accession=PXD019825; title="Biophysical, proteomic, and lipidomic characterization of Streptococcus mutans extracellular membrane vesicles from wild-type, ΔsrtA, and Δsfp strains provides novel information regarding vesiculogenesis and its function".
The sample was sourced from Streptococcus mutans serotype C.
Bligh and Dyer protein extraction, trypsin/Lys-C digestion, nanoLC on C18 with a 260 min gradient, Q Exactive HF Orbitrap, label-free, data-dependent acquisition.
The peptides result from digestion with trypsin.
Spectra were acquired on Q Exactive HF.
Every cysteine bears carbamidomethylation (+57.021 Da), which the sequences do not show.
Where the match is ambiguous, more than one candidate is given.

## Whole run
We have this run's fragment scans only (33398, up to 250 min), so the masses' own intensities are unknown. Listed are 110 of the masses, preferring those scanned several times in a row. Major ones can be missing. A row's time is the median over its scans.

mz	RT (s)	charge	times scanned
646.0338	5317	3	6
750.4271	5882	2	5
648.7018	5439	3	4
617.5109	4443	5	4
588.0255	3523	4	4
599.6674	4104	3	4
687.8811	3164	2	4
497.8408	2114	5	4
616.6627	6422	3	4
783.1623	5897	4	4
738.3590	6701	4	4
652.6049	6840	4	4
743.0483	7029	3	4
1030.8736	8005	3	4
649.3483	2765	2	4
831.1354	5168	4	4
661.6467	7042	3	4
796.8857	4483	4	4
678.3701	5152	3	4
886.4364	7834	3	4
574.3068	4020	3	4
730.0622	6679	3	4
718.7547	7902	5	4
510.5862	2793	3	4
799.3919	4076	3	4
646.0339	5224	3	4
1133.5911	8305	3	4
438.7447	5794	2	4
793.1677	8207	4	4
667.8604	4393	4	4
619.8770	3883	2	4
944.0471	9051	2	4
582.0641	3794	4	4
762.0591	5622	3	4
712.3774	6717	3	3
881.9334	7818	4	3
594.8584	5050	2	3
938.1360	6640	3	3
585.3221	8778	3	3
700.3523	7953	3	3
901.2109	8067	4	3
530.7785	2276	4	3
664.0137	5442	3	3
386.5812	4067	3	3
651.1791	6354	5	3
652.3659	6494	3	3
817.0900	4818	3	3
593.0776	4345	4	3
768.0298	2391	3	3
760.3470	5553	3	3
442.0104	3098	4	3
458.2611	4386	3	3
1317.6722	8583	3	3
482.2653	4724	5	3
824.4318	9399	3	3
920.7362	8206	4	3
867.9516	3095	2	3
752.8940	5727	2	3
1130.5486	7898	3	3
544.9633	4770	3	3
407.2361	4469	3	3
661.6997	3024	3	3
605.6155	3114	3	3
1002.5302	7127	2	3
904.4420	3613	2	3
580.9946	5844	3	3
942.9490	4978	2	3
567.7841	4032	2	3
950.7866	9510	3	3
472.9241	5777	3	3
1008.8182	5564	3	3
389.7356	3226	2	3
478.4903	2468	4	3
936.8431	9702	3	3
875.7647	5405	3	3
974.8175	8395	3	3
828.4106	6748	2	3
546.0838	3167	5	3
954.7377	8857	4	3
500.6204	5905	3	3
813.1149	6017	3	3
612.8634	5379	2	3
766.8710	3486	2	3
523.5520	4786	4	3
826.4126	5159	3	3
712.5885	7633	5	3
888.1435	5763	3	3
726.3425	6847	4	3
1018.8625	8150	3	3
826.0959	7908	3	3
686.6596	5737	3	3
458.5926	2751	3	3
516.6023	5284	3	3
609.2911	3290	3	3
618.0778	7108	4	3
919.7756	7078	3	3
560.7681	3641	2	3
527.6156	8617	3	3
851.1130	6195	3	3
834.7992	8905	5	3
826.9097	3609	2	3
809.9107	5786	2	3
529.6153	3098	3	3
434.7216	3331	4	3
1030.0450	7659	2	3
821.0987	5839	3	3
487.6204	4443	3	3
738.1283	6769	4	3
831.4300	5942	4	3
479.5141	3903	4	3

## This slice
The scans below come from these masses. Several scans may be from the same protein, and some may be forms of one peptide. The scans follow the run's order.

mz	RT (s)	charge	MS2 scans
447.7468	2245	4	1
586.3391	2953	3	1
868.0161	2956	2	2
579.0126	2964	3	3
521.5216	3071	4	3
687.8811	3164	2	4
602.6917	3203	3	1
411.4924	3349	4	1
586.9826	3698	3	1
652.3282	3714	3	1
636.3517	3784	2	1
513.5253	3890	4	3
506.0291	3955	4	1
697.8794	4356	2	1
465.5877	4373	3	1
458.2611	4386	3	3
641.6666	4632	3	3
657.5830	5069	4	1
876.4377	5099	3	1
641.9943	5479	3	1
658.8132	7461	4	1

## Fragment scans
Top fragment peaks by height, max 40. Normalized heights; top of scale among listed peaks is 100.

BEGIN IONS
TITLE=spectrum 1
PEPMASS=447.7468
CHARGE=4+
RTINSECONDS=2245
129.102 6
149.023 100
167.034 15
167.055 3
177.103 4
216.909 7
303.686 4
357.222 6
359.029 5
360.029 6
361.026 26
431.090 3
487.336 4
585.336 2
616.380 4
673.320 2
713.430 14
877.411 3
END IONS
Identified fragments:
* 129.102 = a2
* 357.222 = y6 2+
* 487.336 = y4
* 616.380 = y5
* 713.430 = y6
Rank 1: VGFGTGKAQ(deam)EVPEAIRK
Assignment confidence: toss-up
Close rivals: VGFGTGKAQEVPEAIRK via the M+1 peak - long shot
A deamidated peptide is hard to tell from a heavier isotope of the unmodified one.

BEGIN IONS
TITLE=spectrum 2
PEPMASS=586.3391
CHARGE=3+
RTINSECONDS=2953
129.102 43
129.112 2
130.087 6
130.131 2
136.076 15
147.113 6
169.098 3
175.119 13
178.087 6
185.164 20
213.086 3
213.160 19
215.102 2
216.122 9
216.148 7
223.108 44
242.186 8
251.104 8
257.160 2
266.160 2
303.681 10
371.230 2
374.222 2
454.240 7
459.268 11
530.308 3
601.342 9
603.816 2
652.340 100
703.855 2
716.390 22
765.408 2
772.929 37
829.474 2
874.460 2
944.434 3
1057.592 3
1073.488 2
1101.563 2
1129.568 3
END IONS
Identified fragments:
* 129.112 = R immonium
* 169.098 = internal PA
* 175.119 = y1
* 185.164 = a2
* 213.160 = b2
* 242.186 = internal LK
* 257.160 = y2-NH3
* 459.268 = y5
* 530.308 = y6
* 601.342 = y7
* 603.816 = y14 2+
* 652.340 = y15 2+
* 716.390 = y16 2+
* 772.929 = y17 2+
* 829.474 = y18 2+
Rank 1: VLLKPAVEGAGVAAGGAVR, carrying a sodium ion in place of a proton (+21.982 Da) at an undetermined site
Assignment confidence: very likely

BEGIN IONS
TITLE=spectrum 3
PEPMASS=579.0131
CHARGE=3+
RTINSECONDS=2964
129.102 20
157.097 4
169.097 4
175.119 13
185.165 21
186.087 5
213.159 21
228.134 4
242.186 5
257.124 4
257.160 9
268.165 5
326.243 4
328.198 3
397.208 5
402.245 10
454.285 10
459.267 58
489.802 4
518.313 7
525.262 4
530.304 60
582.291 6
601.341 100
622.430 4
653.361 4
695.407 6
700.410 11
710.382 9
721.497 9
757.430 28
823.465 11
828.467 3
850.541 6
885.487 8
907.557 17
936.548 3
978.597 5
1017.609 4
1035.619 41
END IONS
Compared with scan 2, this peptide measures about 21.98 Da lighter. Shared peaks include scan 2's b2, y1, y5, y6 and y7.
Identified fragments:
* 129.102 = internal GV-CO
* 157.097 = internal GV
* 169.097 = internal PA
* 175.119 = y1
* 185.165 = a2
* 186.087 = internal GAG
* 213.159 = b2
* 228.134 = internal AGV
* 242.186 = internal LK
* 257.124 = internal AAGG
* 257.160 = y2-NH3
* 268.165 = internal PAV
* 326.243 = b3
* 328.198 = y3-NH3
* 397.208 = internal PAVE
* 402.245 = y4
* 454.285 = b9 2+
* 459.267 = y5
* 489.802 = b10 2+
* 518.313 = b11 2+
* 525.262 = internal PAVEGA
* 530.304 = y6
* 601.341 = y7
* 622.430 = b6
* 700.410 = y8
* 721.497 = b7
* 757.430 = y9
* 828.467 = y10
* 850.541 = b8
* 885.487 = y11
* 907.557 = b9
* 978.597 = b10
* 1017.609 = b11-H2O
* 1035.619 = b11
Rank 1: VLLKPAVEGAGVAAGGAVR
Assignment confidence: near certain

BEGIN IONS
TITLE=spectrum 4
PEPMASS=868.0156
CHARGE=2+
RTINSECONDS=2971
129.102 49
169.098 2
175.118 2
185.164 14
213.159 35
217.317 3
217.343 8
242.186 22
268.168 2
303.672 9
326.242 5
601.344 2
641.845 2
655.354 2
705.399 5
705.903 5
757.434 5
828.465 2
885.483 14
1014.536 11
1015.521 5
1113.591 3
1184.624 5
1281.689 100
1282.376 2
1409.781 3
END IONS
The same neutral mass as scan 3, in a different charge state and at about the same time. The peaks in common include that scan's b2, b3, y1, y7, y9, y10 and y11.
Identified fragments:
* 169.098 = internal PA
* 175.118 = y1
* 185.164 = a2
* 213.159 = b2
* 242.186 = internal LK
* 326.242 = b3
* 601.344 = y7
* 705.399 = y16 2+
* 705.903 = y16 2+ isotope
* 757.434 = y9
* 828.465 = y10
* 885.483 = y11
* 1014.536 = y12
* 1113.591 = y13
* 1184.624 = y14
* 1281.689 = y15
* 1409.781 = y16
Rank 1: VLLKPAVEGAGVAAGGAVR
Assignment confidence: near certain

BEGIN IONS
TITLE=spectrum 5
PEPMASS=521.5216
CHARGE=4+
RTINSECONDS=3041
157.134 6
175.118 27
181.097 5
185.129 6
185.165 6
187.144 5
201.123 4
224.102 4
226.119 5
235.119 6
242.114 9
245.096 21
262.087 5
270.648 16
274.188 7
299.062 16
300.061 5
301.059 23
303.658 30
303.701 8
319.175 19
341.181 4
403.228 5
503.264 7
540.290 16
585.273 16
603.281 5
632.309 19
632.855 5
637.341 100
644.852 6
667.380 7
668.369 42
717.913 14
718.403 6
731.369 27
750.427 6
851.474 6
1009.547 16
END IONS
Identified fragments:
* 175.118 = y1
* 226.119 = b2-NH3
* 235.119 = internal PH
* 245.096 = internal PM(ox)
* 262.087 = internal NM(ox)
* 270.648 = y4 2+
* 274.188 = y2
* 319.175 = y5 2+
* 403.228 = y3
* 503.264 = b4
* 540.290 = y4
* 603.281 = internal PM(ox)VGTT
* 632.309 = b5
* 637.341 = y5
* 667.380 = b6-CH4SO
* 731.369 = b6
* 750.427 = y6
* 851.474 = y7
* 1009.547 = y9
Rank 1: KNM(ox)IEVPM(ox)VGTTIPHEVR
Assignment confidence: near certain

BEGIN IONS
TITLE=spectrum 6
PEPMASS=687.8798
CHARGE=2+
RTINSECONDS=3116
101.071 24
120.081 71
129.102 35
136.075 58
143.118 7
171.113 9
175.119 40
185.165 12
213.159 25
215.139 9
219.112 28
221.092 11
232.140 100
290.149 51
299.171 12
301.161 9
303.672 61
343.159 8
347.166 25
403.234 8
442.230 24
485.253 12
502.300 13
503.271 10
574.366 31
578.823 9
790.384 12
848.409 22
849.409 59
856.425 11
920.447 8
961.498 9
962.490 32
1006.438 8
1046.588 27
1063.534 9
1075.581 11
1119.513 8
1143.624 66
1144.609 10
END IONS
Identified fragments:
* 120.081 = F immonium
* 175.119 = y1
* 185.165 = internal LV-CO
* 213.159 = internal LV
* 219.112 = b2
* 232.140 = y2
* 290.149 = b3
* 347.166 = y3
* 403.234 = b4
* 485.253 = y4-H2O
* 502.300 = b5
* 503.271 = y4
* 578.823 = y11 2+
* 856.425 = y8-NH3
* 1143.624 = b11
Rank 1: FAALVVVGDRN(deam)GR
Assignment confidence: near certain

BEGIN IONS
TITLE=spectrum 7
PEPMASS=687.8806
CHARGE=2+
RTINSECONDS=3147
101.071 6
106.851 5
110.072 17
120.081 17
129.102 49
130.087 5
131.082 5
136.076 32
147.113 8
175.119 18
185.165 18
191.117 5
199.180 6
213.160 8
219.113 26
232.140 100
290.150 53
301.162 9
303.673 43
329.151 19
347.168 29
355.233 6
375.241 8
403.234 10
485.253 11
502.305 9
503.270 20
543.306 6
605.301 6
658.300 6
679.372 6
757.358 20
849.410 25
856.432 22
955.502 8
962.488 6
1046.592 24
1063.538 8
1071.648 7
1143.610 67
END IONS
Same precursor as scan 6. Shared peaks include that scan's b3, b4, b5, b11, y1, y2, y3 and y4.
Identified fragments:
* 120.081 = F immonium
* 175.119 = y1
* 185.165 = internal LV-CO
* 191.117 = a2
* 213.160 = internal LV
* 219.113 = b2
* 232.140 = y2
* 290.150 = b3
* 347.168 = y3
* 355.233 = internal AALV
* 375.241 = a4
* 403.234 = b4
* 502.305 = b5
* 503.270 = y4
* 543.306 = y10 2+
* 757.358 = y7-NH3
* 856.432 = y8-NH3
* 955.502 = y9-NH3
* 1143.610 = b11
Rank 1: FAALVVVGDRN(deam)GR
Assignment confidence: near certain

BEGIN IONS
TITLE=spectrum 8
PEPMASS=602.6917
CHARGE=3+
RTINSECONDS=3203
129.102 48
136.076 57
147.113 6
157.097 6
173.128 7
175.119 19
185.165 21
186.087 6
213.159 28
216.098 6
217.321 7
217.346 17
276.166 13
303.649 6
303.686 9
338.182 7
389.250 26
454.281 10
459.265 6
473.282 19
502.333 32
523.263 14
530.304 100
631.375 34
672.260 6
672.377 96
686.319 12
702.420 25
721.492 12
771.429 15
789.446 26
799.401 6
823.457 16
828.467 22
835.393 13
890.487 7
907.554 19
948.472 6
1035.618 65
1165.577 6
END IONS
Against scan 3, the neutral mass is about 71.04 Da heavier. Recurring here: scan 3's b2, b7, b9, b9 2+ and b11. Shifted by that mass: scan 3's y4 to 473.282 (y5 here), y5 to 530.304 (y6 here), y7 to 672.377 (y8 here), y9 to 828.467 (y10 here).
Identified fragments:
* 129.102 = internal GV-CO
* 157.097 = internal GV
* 185.165 = a2
* 186.087 = internal GAG
* 213.159 = b2
* 454.281 = b9 2+
* 473.282 = y5
* 530.304 = y6
* 672.377 = y8
* 721.492 = b7
* 828.467 = y10
* 907.554 = b9
* 1035.618 = b11
Rank 1: VLLKPAVEGAGVAAGGAVRA
Assignment confidence: very likely

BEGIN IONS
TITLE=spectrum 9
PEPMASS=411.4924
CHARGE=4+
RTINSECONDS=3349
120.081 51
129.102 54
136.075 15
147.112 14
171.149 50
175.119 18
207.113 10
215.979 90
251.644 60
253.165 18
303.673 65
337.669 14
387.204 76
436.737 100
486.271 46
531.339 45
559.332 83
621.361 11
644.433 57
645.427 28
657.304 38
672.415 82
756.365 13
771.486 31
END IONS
Identified fragments:
* 120.081 = F immonium
* 175.119 = y1
* 251.644 = y4 2+
* 253.165 = b2-NH3
* 337.669 = y6 2+
* 387.204 = y7 2+
* 436.737 = y8 2+
* 486.271 = y9 2+
* 531.339 = a5
* 559.332 = b5
* 657.304 = y6-NH3
* 672.415 = b6
* 756.365 = y7-NH3
* 771.486 = b7
Rank 1: LRFAALVVVGDRNGR
Assignment confidence: near certain

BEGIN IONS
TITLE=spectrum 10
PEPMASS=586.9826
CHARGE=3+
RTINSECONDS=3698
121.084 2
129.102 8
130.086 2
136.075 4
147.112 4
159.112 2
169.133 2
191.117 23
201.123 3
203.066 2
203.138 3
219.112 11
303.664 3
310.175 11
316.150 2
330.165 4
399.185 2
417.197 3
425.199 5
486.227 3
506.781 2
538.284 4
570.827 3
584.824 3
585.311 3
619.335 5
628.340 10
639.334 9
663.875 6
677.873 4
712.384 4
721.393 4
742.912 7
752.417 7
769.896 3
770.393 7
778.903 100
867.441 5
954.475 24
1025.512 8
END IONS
Identified fragments:
* 201.123 = internal SL
* 203.066 = internal SD
* 203.138 = y2
* 316.150 = internal SDL
* 486.227 = b4
* 506.781 = b9 2+
* 584.824 = b11 2+
* 619.335 = b12-H2O 2+
* 628.340 = b12 2+
* 677.873 = b13 2+
* 712.384 = b14-H2O 2+
* 721.393 = b14 2+
* 769.896 = b15-H2O 2+
* 770.393 = b15-NH3 2+
* 778.903 = b15 2+
Rank 1: RAEEVASLRGVSVSDLA
Assignment confidence: near certain
Looks chimeric with: FASDITLDYK (2+, m/z 586.80): y1 147.112, b2 219.112, y2 310.175, y3 425.199, y4 538.284, y5 639.334, y6 752.417, y7 867.441, y8 954.475, y9 1025.512

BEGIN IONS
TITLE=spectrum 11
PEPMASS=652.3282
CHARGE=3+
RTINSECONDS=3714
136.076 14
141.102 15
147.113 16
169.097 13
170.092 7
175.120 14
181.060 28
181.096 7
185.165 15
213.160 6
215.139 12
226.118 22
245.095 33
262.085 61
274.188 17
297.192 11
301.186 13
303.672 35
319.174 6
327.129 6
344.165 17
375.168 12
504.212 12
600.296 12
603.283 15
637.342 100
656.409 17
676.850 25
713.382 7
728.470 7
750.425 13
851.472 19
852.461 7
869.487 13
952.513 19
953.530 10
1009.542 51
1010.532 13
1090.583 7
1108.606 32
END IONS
Against scan 5, the neutral mass is about 128.09 Da lighter. Shared peaks include scan 5's y1, y2, y5, y5 2+, y6, y7 and y9. Shifted by that mass: that scan's b4 to 375.168 (b3 here), b5 to 504.212 (b4 here), b6 to 603.283 (b5 here).
Identified fragments:
* 175.120 = y1
* 215.139 = internal TI
* 245.095 = internal PM(ox)
* 262.085 = b2
* 274.188 = y2
* 319.174 = y5 2+
* 344.165 = internal VPM(ox)
* 375.168 = b3
* 504.212 = b4
* 603.283 = b5
* 637.342 = y5
* 676.850 = y12 2+
* 750.425 = y6
* 851.472 = y7
* 952.513 = y8
* 1009.542 = y9
* 1108.606 = y10
Rank 1: NM(ox)IEVPM(ox)VGTTIPHEVR
Assignment confidence: near certain

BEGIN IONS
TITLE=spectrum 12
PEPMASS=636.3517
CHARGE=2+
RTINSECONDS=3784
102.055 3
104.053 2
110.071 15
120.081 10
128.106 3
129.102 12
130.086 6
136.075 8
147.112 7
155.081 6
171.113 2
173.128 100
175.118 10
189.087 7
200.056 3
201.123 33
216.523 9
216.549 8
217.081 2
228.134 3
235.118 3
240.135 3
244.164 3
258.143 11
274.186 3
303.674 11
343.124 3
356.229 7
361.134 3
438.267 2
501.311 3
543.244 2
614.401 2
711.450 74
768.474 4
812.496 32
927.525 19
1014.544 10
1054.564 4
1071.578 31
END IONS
Identified fragments:
* 171.113 = internal LG
* 173.128 = a2
* 175.118 = y1
* 189.087 = internal N(deam)T-CO
* 201.123 = b2
* 217.081 = internal N(deam)T
* 228.134 = internal IN
* 240.135 = b3-H2O
* 258.143 = b3
* 274.186 = y2
* 356.229 = y6 2+
* 361.134 = internal GSN(deam)T
* 438.267 = internal PINI
* 501.311 = y4
* 543.244 = b6-H2O
* 614.401 = y5
* 711.450 = y6
* 812.496 = y7
* 927.525 = y8
* 1071.578 = y10
Rank 1: SLGSN(deam)TPINIVR
Assignment confidence: near certain

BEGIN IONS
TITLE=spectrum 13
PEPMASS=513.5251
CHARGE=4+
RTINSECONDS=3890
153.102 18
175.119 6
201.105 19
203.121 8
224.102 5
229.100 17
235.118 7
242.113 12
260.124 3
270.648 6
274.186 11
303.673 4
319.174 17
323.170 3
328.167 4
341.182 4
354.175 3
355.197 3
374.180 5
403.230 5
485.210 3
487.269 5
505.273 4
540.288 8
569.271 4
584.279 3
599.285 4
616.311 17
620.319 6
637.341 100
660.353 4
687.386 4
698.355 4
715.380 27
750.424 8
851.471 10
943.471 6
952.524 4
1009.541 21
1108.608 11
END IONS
Compared with scan 5, this peptide measures about 31.99 Da lighter. Shared peaks include scan 5's y3, y4, y4 2+, y5, y5 2+, y6, y7 and y9.
Identified fragments:
* 175.119 = y1
* 201.105 = internal PM-CO
* 229.100 = internal PM
* 235.118 = internal PH
* 242.113 = internal GTT-H2O
* 260.124 = internal GTT
* 270.648 = y4 2+
* 274.186 = y2
* 319.174 = y5 2+
* 328.167 = internal VPM
* 403.230 = y3
* 487.269 = b4
* 505.273 = y9 2+
* 540.288 = y4
* 599.285 = b5-NH3
* 616.311 = b5
* 637.341 = y5
* 687.386 = a6
* 698.355 = b6-NH3
* 715.380 = b6
* 750.424 = y6
* 851.471 = y7
* 943.471 = b8
* 952.524 = y8
* 1009.541 = y9
* 1108.608 = y10
Rank 1: KNMIEVPMVGTTIPHEVR
Assignment confidence: near certain

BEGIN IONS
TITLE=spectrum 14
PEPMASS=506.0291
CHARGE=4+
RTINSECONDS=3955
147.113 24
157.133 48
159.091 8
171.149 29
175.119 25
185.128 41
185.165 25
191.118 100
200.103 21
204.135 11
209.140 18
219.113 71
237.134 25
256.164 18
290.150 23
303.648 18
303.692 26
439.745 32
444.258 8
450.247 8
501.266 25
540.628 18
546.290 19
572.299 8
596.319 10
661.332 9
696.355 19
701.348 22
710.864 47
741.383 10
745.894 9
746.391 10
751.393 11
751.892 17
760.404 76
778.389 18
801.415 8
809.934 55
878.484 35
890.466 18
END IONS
Against scan 7, the neutral mass is about 646.34 Da heavier. Recurring here: scan 7's b2 and b3. Moved by the same mass: that scan's y2 to 878.484 (y9 here).
Identified fragments:
* 147.113 = y1
* 157.133 = internal AL-CO
* 185.128 = internal AL
* 191.118 = a2
* 204.135 = y2
* 219.113 = b2
* 256.164 = internal AAL
* 290.150 = b3
* 439.745 = y9 2+
* 661.332 = y13 2+
* 710.864 = y14 2+
* 751.393 = y15-H2O 2+
* 751.892 = y15-NH3 2+
* 760.404 = y15 2+
* 801.415 = y16-NH3 2+
* 809.934 = y16 2+
* 878.484 = y9
Rank 1: FAALVVVGDRN(deam)GRVGFGTGK
Assignment confidence: very likely

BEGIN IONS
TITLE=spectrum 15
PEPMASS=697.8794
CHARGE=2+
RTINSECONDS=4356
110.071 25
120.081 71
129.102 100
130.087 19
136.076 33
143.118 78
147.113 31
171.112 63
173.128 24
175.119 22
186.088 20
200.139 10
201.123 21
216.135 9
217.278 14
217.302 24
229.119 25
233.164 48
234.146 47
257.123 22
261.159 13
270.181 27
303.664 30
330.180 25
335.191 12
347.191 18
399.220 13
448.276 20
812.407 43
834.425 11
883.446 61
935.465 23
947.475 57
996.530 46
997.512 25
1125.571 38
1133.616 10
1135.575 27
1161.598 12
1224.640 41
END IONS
Identified fragments:
* 129.102 = y1-H2O
* 130.087 = y1-NH3
* 143.118 = a2
* 147.113 = y1
* 171.112 = b2
* 201.123 = internal VE-CO
* 216.135 = y2-H2O
* 229.119 = internal VE
* 234.146 = y2
* 270.181 = b3
* 335.191 = y3
* 399.220 = b4
* 448.276 = y4
* 812.407 = y8
* 883.446 = y9
* 947.475 = b10
* 996.530 = y10
* 1125.571 = y11
* 1133.616 = a12
* 1161.598 = b12
* 1224.640 = y12
Rank 1: AVVELAGVADITSK and a sodium ion in place of a proton (+21.982 Da), position not fixed by the fragments
Assignment confidence: very likely

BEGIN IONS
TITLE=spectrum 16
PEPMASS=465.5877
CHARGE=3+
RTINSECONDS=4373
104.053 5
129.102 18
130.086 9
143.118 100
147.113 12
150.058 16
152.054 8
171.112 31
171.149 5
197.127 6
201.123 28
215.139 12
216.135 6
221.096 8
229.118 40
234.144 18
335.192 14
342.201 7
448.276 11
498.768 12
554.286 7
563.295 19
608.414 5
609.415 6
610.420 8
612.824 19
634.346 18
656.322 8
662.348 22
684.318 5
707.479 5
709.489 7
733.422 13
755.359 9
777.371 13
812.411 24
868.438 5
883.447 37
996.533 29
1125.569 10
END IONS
Same neutral mass and time as scan 15, whose b2, y2, y3, y4, y8, y9, y10 and y11 are here too. So this is probably the same peptide, although on its own this scan gives no match.
Identified fragments: no assignments
Rank 1: not identified

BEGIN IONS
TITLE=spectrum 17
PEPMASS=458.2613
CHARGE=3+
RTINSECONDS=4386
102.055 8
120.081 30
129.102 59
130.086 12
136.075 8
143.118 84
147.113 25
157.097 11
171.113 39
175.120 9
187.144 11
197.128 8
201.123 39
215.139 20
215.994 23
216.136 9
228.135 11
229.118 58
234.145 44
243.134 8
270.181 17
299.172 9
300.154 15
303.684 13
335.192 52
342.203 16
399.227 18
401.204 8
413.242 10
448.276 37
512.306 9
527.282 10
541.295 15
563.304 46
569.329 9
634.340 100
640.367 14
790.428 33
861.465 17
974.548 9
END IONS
Against scan 15, the neutral mass is about 21.98 Da lighter. Recurring here: scan 15's b2, b3, b4, y1, y2, y3 and y4. Moved by the same mass: that scan's y8 to 790.428, y9 to 861.465, y10 to 974.548.
Identified fragments:
* 102.055 = E immonium
* 129.102 = y1-H2O
* 130.086 = y1-NH3
* 143.118 = a2
* 147.113 = y1
* 157.097 = internal GV
* 171.113 = b2
* 187.144 = internal IT-CO
* 197.128 = internal IT-H2O
* 201.123 = internal VE-CO
* 215.139 = internal IT
* 216.136 = y2-H2O
* 228.135 = internal AGV
* 229.118 = internal VE
* 234.145 = y2
* 243.134 = internal EL
* 270.181 = b3
* 299.172 = internal AGVA
* 300.154 = internal ADI
* 335.192 = y3
* 342.203 = internal VEL
* 399.227 = b4
* 401.204 = internal ADIT
* 413.242 = internal VELA
* 448.276 = y4
* 512.306 = b5
* 563.304 = y5
* 634.340 = y6
* 640.367 = b7
* 790.428 = y8
* 861.465 = y9
* 974.548 = y10
Rank 1: AVVELAGVADITSK
Assignment confidence: near certain

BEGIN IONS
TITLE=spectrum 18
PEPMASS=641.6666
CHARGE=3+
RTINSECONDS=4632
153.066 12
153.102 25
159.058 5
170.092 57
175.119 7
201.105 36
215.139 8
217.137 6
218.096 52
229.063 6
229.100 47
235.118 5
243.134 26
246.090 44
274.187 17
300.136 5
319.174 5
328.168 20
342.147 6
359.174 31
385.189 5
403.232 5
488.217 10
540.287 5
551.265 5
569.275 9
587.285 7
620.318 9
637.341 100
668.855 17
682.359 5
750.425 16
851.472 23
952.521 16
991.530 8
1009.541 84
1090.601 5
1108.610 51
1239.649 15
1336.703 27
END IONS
Against scan 11, the neutral mass is about 31.98 Da lighter. The peaks in common include scan 11's y2, y5, y5 2+, y6, y7, y8, y9 and y10.
Identified fragments:
* 175.119 = y1
* 201.105 = internal PM-CO
* 215.139 = internal TI
* 218.096 = a2
* 229.063 = b2-NH3
* 229.100 = internal PM
* 235.118 = internal PH
* 243.134 = internal IE
* 246.090 = b2
* 274.187 = y2
* 319.174 = y5 2+
* 328.168 = internal VPM
* 342.147 = b3-NH3
* 359.174 = b3
* 385.189 = internal PMVG
* 403.232 = y3
* 488.217 = b4
* 540.287 = y4
* 569.275 = b5-H2O
* 587.285 = b5
* 637.341 = y5
* 668.855 = y12 2+
* 750.425 = y6
* 851.472 = y7
* 952.521 = y8
* 991.530 = y9-H2O
* 1009.541 = y9
* 1090.601 = y10-H2O
* 1108.610 = y10
* 1239.649 = y11
* 1336.703 = y12
Rank 1: NMIEVPMVGTTIPHEVR
Assignment confidence: near certain

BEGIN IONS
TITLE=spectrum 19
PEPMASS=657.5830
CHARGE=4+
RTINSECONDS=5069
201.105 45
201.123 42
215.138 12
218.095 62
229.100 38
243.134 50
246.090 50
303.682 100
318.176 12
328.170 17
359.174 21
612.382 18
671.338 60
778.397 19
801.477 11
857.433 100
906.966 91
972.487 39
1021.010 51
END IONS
Compared with scan 18, this peptide measures about 704.32 Da heavier. Shared peaks include that scan's b2 and b3. Shifted by that mass, divided by the ion's charge: that scan's y5 2+ to 671.338 (y12 2+ here), y12 2+ to 1021.010 (y19 2+ here).
Identified fragments:
* 201.105 = internal PM-CO
* 215.138 = internal TI
* 218.095 = a2
* 229.100 = internal PM
* 243.134 = internal IE
* 246.090 = b2
* 328.170 = internal VPM
* 359.174 = b3
* 671.338 = y12 2+
* 778.397 = y14 2+
* 857.433 = y16 2+
* 906.966 = y17 2+
* 972.487 = y18 2+
* 1021.010 = y19 2+
Rank 1: NMIEVPMVGTTIPHEVRSEFGGAR
Assignment confidence: very likely

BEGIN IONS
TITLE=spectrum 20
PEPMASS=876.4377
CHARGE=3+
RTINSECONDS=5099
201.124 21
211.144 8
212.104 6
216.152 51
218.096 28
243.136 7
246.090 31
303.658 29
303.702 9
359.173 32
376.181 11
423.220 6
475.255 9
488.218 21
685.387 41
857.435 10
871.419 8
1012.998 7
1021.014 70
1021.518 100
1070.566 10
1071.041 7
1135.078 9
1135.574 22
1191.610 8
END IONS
Same neutral mass as scan 19, at another charge. The peaks in common include that scan's b2, b3, y16 2+ and y19 2+.
Identified fragments:
* 218.096 = a2
* 246.090 = b2
* 359.173 = b3
* 488.218 = b4
* 857.435 = y16 2+
* 1021.014 = y19 2+
* 1021.518 = y19 2+ isotope
* 1070.566 = y20 2+
* 1135.078 = y21 2+
* 1135.574 = y21 2+ isotope
* 1191.610 = y22 2+
Rank 1: NMIEVPMVGTTIPHEVRSEFGGAR
Assignment confidence: toss-up

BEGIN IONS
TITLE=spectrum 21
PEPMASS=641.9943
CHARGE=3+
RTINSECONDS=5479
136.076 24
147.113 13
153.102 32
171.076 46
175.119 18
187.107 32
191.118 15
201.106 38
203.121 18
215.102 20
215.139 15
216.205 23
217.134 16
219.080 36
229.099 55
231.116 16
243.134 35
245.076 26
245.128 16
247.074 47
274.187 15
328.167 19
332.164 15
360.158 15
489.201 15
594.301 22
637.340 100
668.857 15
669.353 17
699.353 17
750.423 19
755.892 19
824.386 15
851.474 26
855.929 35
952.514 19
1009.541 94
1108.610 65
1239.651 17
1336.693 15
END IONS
Compared with scan 18, the neutral mass is about 0.98 Da heavier. The peaks in common include that scan's y6, y7, y8, y9, y10, y11, y12 and y12 2+. Shifted by that mass: that scan's b2 to 247.074, b3 to 360.158, b4 to 489.201.
Identified fragments:
* 175.119 = y1
* 201.106 = internal PM-CO
* 203.121 = internal MV-CO
* 215.139 = internal TI
* 219.080 = a2
* 229.099 = internal PM
* 231.116 = internal MV
* 243.134 = internal IE
* 247.074 = b2
* 274.187 = y2
* 328.167 = internal VPM
* 332.164 = a3
* 360.158 = b3
* 489.201 = b4
* 637.340 = y5
* 668.857 = y12 2+
* 669.353 = y12 2+ isotope
* 750.423 = y6
* 851.474 = y7
* 952.514 = y8
* 1009.541 = y9
* 1108.610 = y10
* 1239.651 = y11
* 1336.693 = y12
Rank 1: N(deam)MIEVPMVGTTIPHEVR
Assignment confidence: near certain

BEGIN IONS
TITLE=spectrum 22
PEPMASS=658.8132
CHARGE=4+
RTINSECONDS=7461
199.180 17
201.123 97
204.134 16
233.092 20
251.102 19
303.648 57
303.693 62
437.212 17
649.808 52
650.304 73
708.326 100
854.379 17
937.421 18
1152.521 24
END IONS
Identified fragments:
* 201.123 = b2
Rank 1: SISINLM(ox)GRSTSGFCQGGGVGGFGGGR
Assignment confidence: long shot

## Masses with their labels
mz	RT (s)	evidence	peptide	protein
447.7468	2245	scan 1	VGFGTGKAQ(deam)EVPEAIRK (only a guess)	rpsE, if the peptide is right
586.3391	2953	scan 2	VLLKPAVEGAGVAAGGAVR plus a sodium ion in place of a proton (+21.982 Da), site not determined	rpsE
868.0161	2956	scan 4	VLLKPAVEGAGVAAGGAVR	rpsE
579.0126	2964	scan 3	VLLKPAVEGAGVAAGGAVR	rpsE
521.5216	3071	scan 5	KNM(ox)IEVPM(ox)VGTTIPHEVR	rpsE
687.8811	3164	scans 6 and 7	FAALVVVGDRN(deam)GR	rpsE
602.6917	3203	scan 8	VLLKPAVEGAGVAAGGAVRA	rpsE
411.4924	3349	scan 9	LRFAALVVVGDRNGR	rpsE
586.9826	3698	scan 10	RAEEVASLRGVSVSDLA	rpsE
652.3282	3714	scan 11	NM(ox)IEVPM(ox)VGTTIPHEVR	rpsE
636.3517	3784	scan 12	SLGSN(deam)TPINIVR	rpsE
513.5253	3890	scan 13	KNMIEVPMVGTTIPHEVR	rpsE
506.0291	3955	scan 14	FAALVVVGDRN(deam)GRVGFGTGK	rpsE
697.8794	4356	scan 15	AVVELAGVADITSK with a sodium ion in place of a proton (+21.982 Da); the site is not settled	rpsE
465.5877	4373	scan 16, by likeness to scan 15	AVVELAGVADITSK plus a sodium ion in place of a proton (+21.982 Da), site not determined	rpsE
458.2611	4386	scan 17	AVVELAGVADITSK	rpsE
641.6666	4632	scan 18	NMIEVPMVGTTIPHEVR	rpsE
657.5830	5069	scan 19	NMIEVPMVGTTIPHEVRSEFGGAR	rpsE
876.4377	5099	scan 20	NMIEVPMVGTTIPHEVRSEFGGAR (uncertain)	rpsE, if the peptide is right
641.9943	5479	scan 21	N(deam)MIEVPMVGTTIPHEVR	rpsE
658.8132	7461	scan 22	SISINLM(ox)GRSTSGFCQGGGVGGFGGGR (only a guess)	-

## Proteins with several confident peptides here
- Scans 2, 3, 4, 5, 6, 7, 8, 9, 10, 11, 12, 13, 14, 15, 17, 18, 19 and 21: 11 peptides of Small ribosomal subunit protein uS5 (rpsE, P59125). These scans cover residues 30-51, 68-137 and 148-164 of its 164 residues. Scans 1 and 20 may belong here too.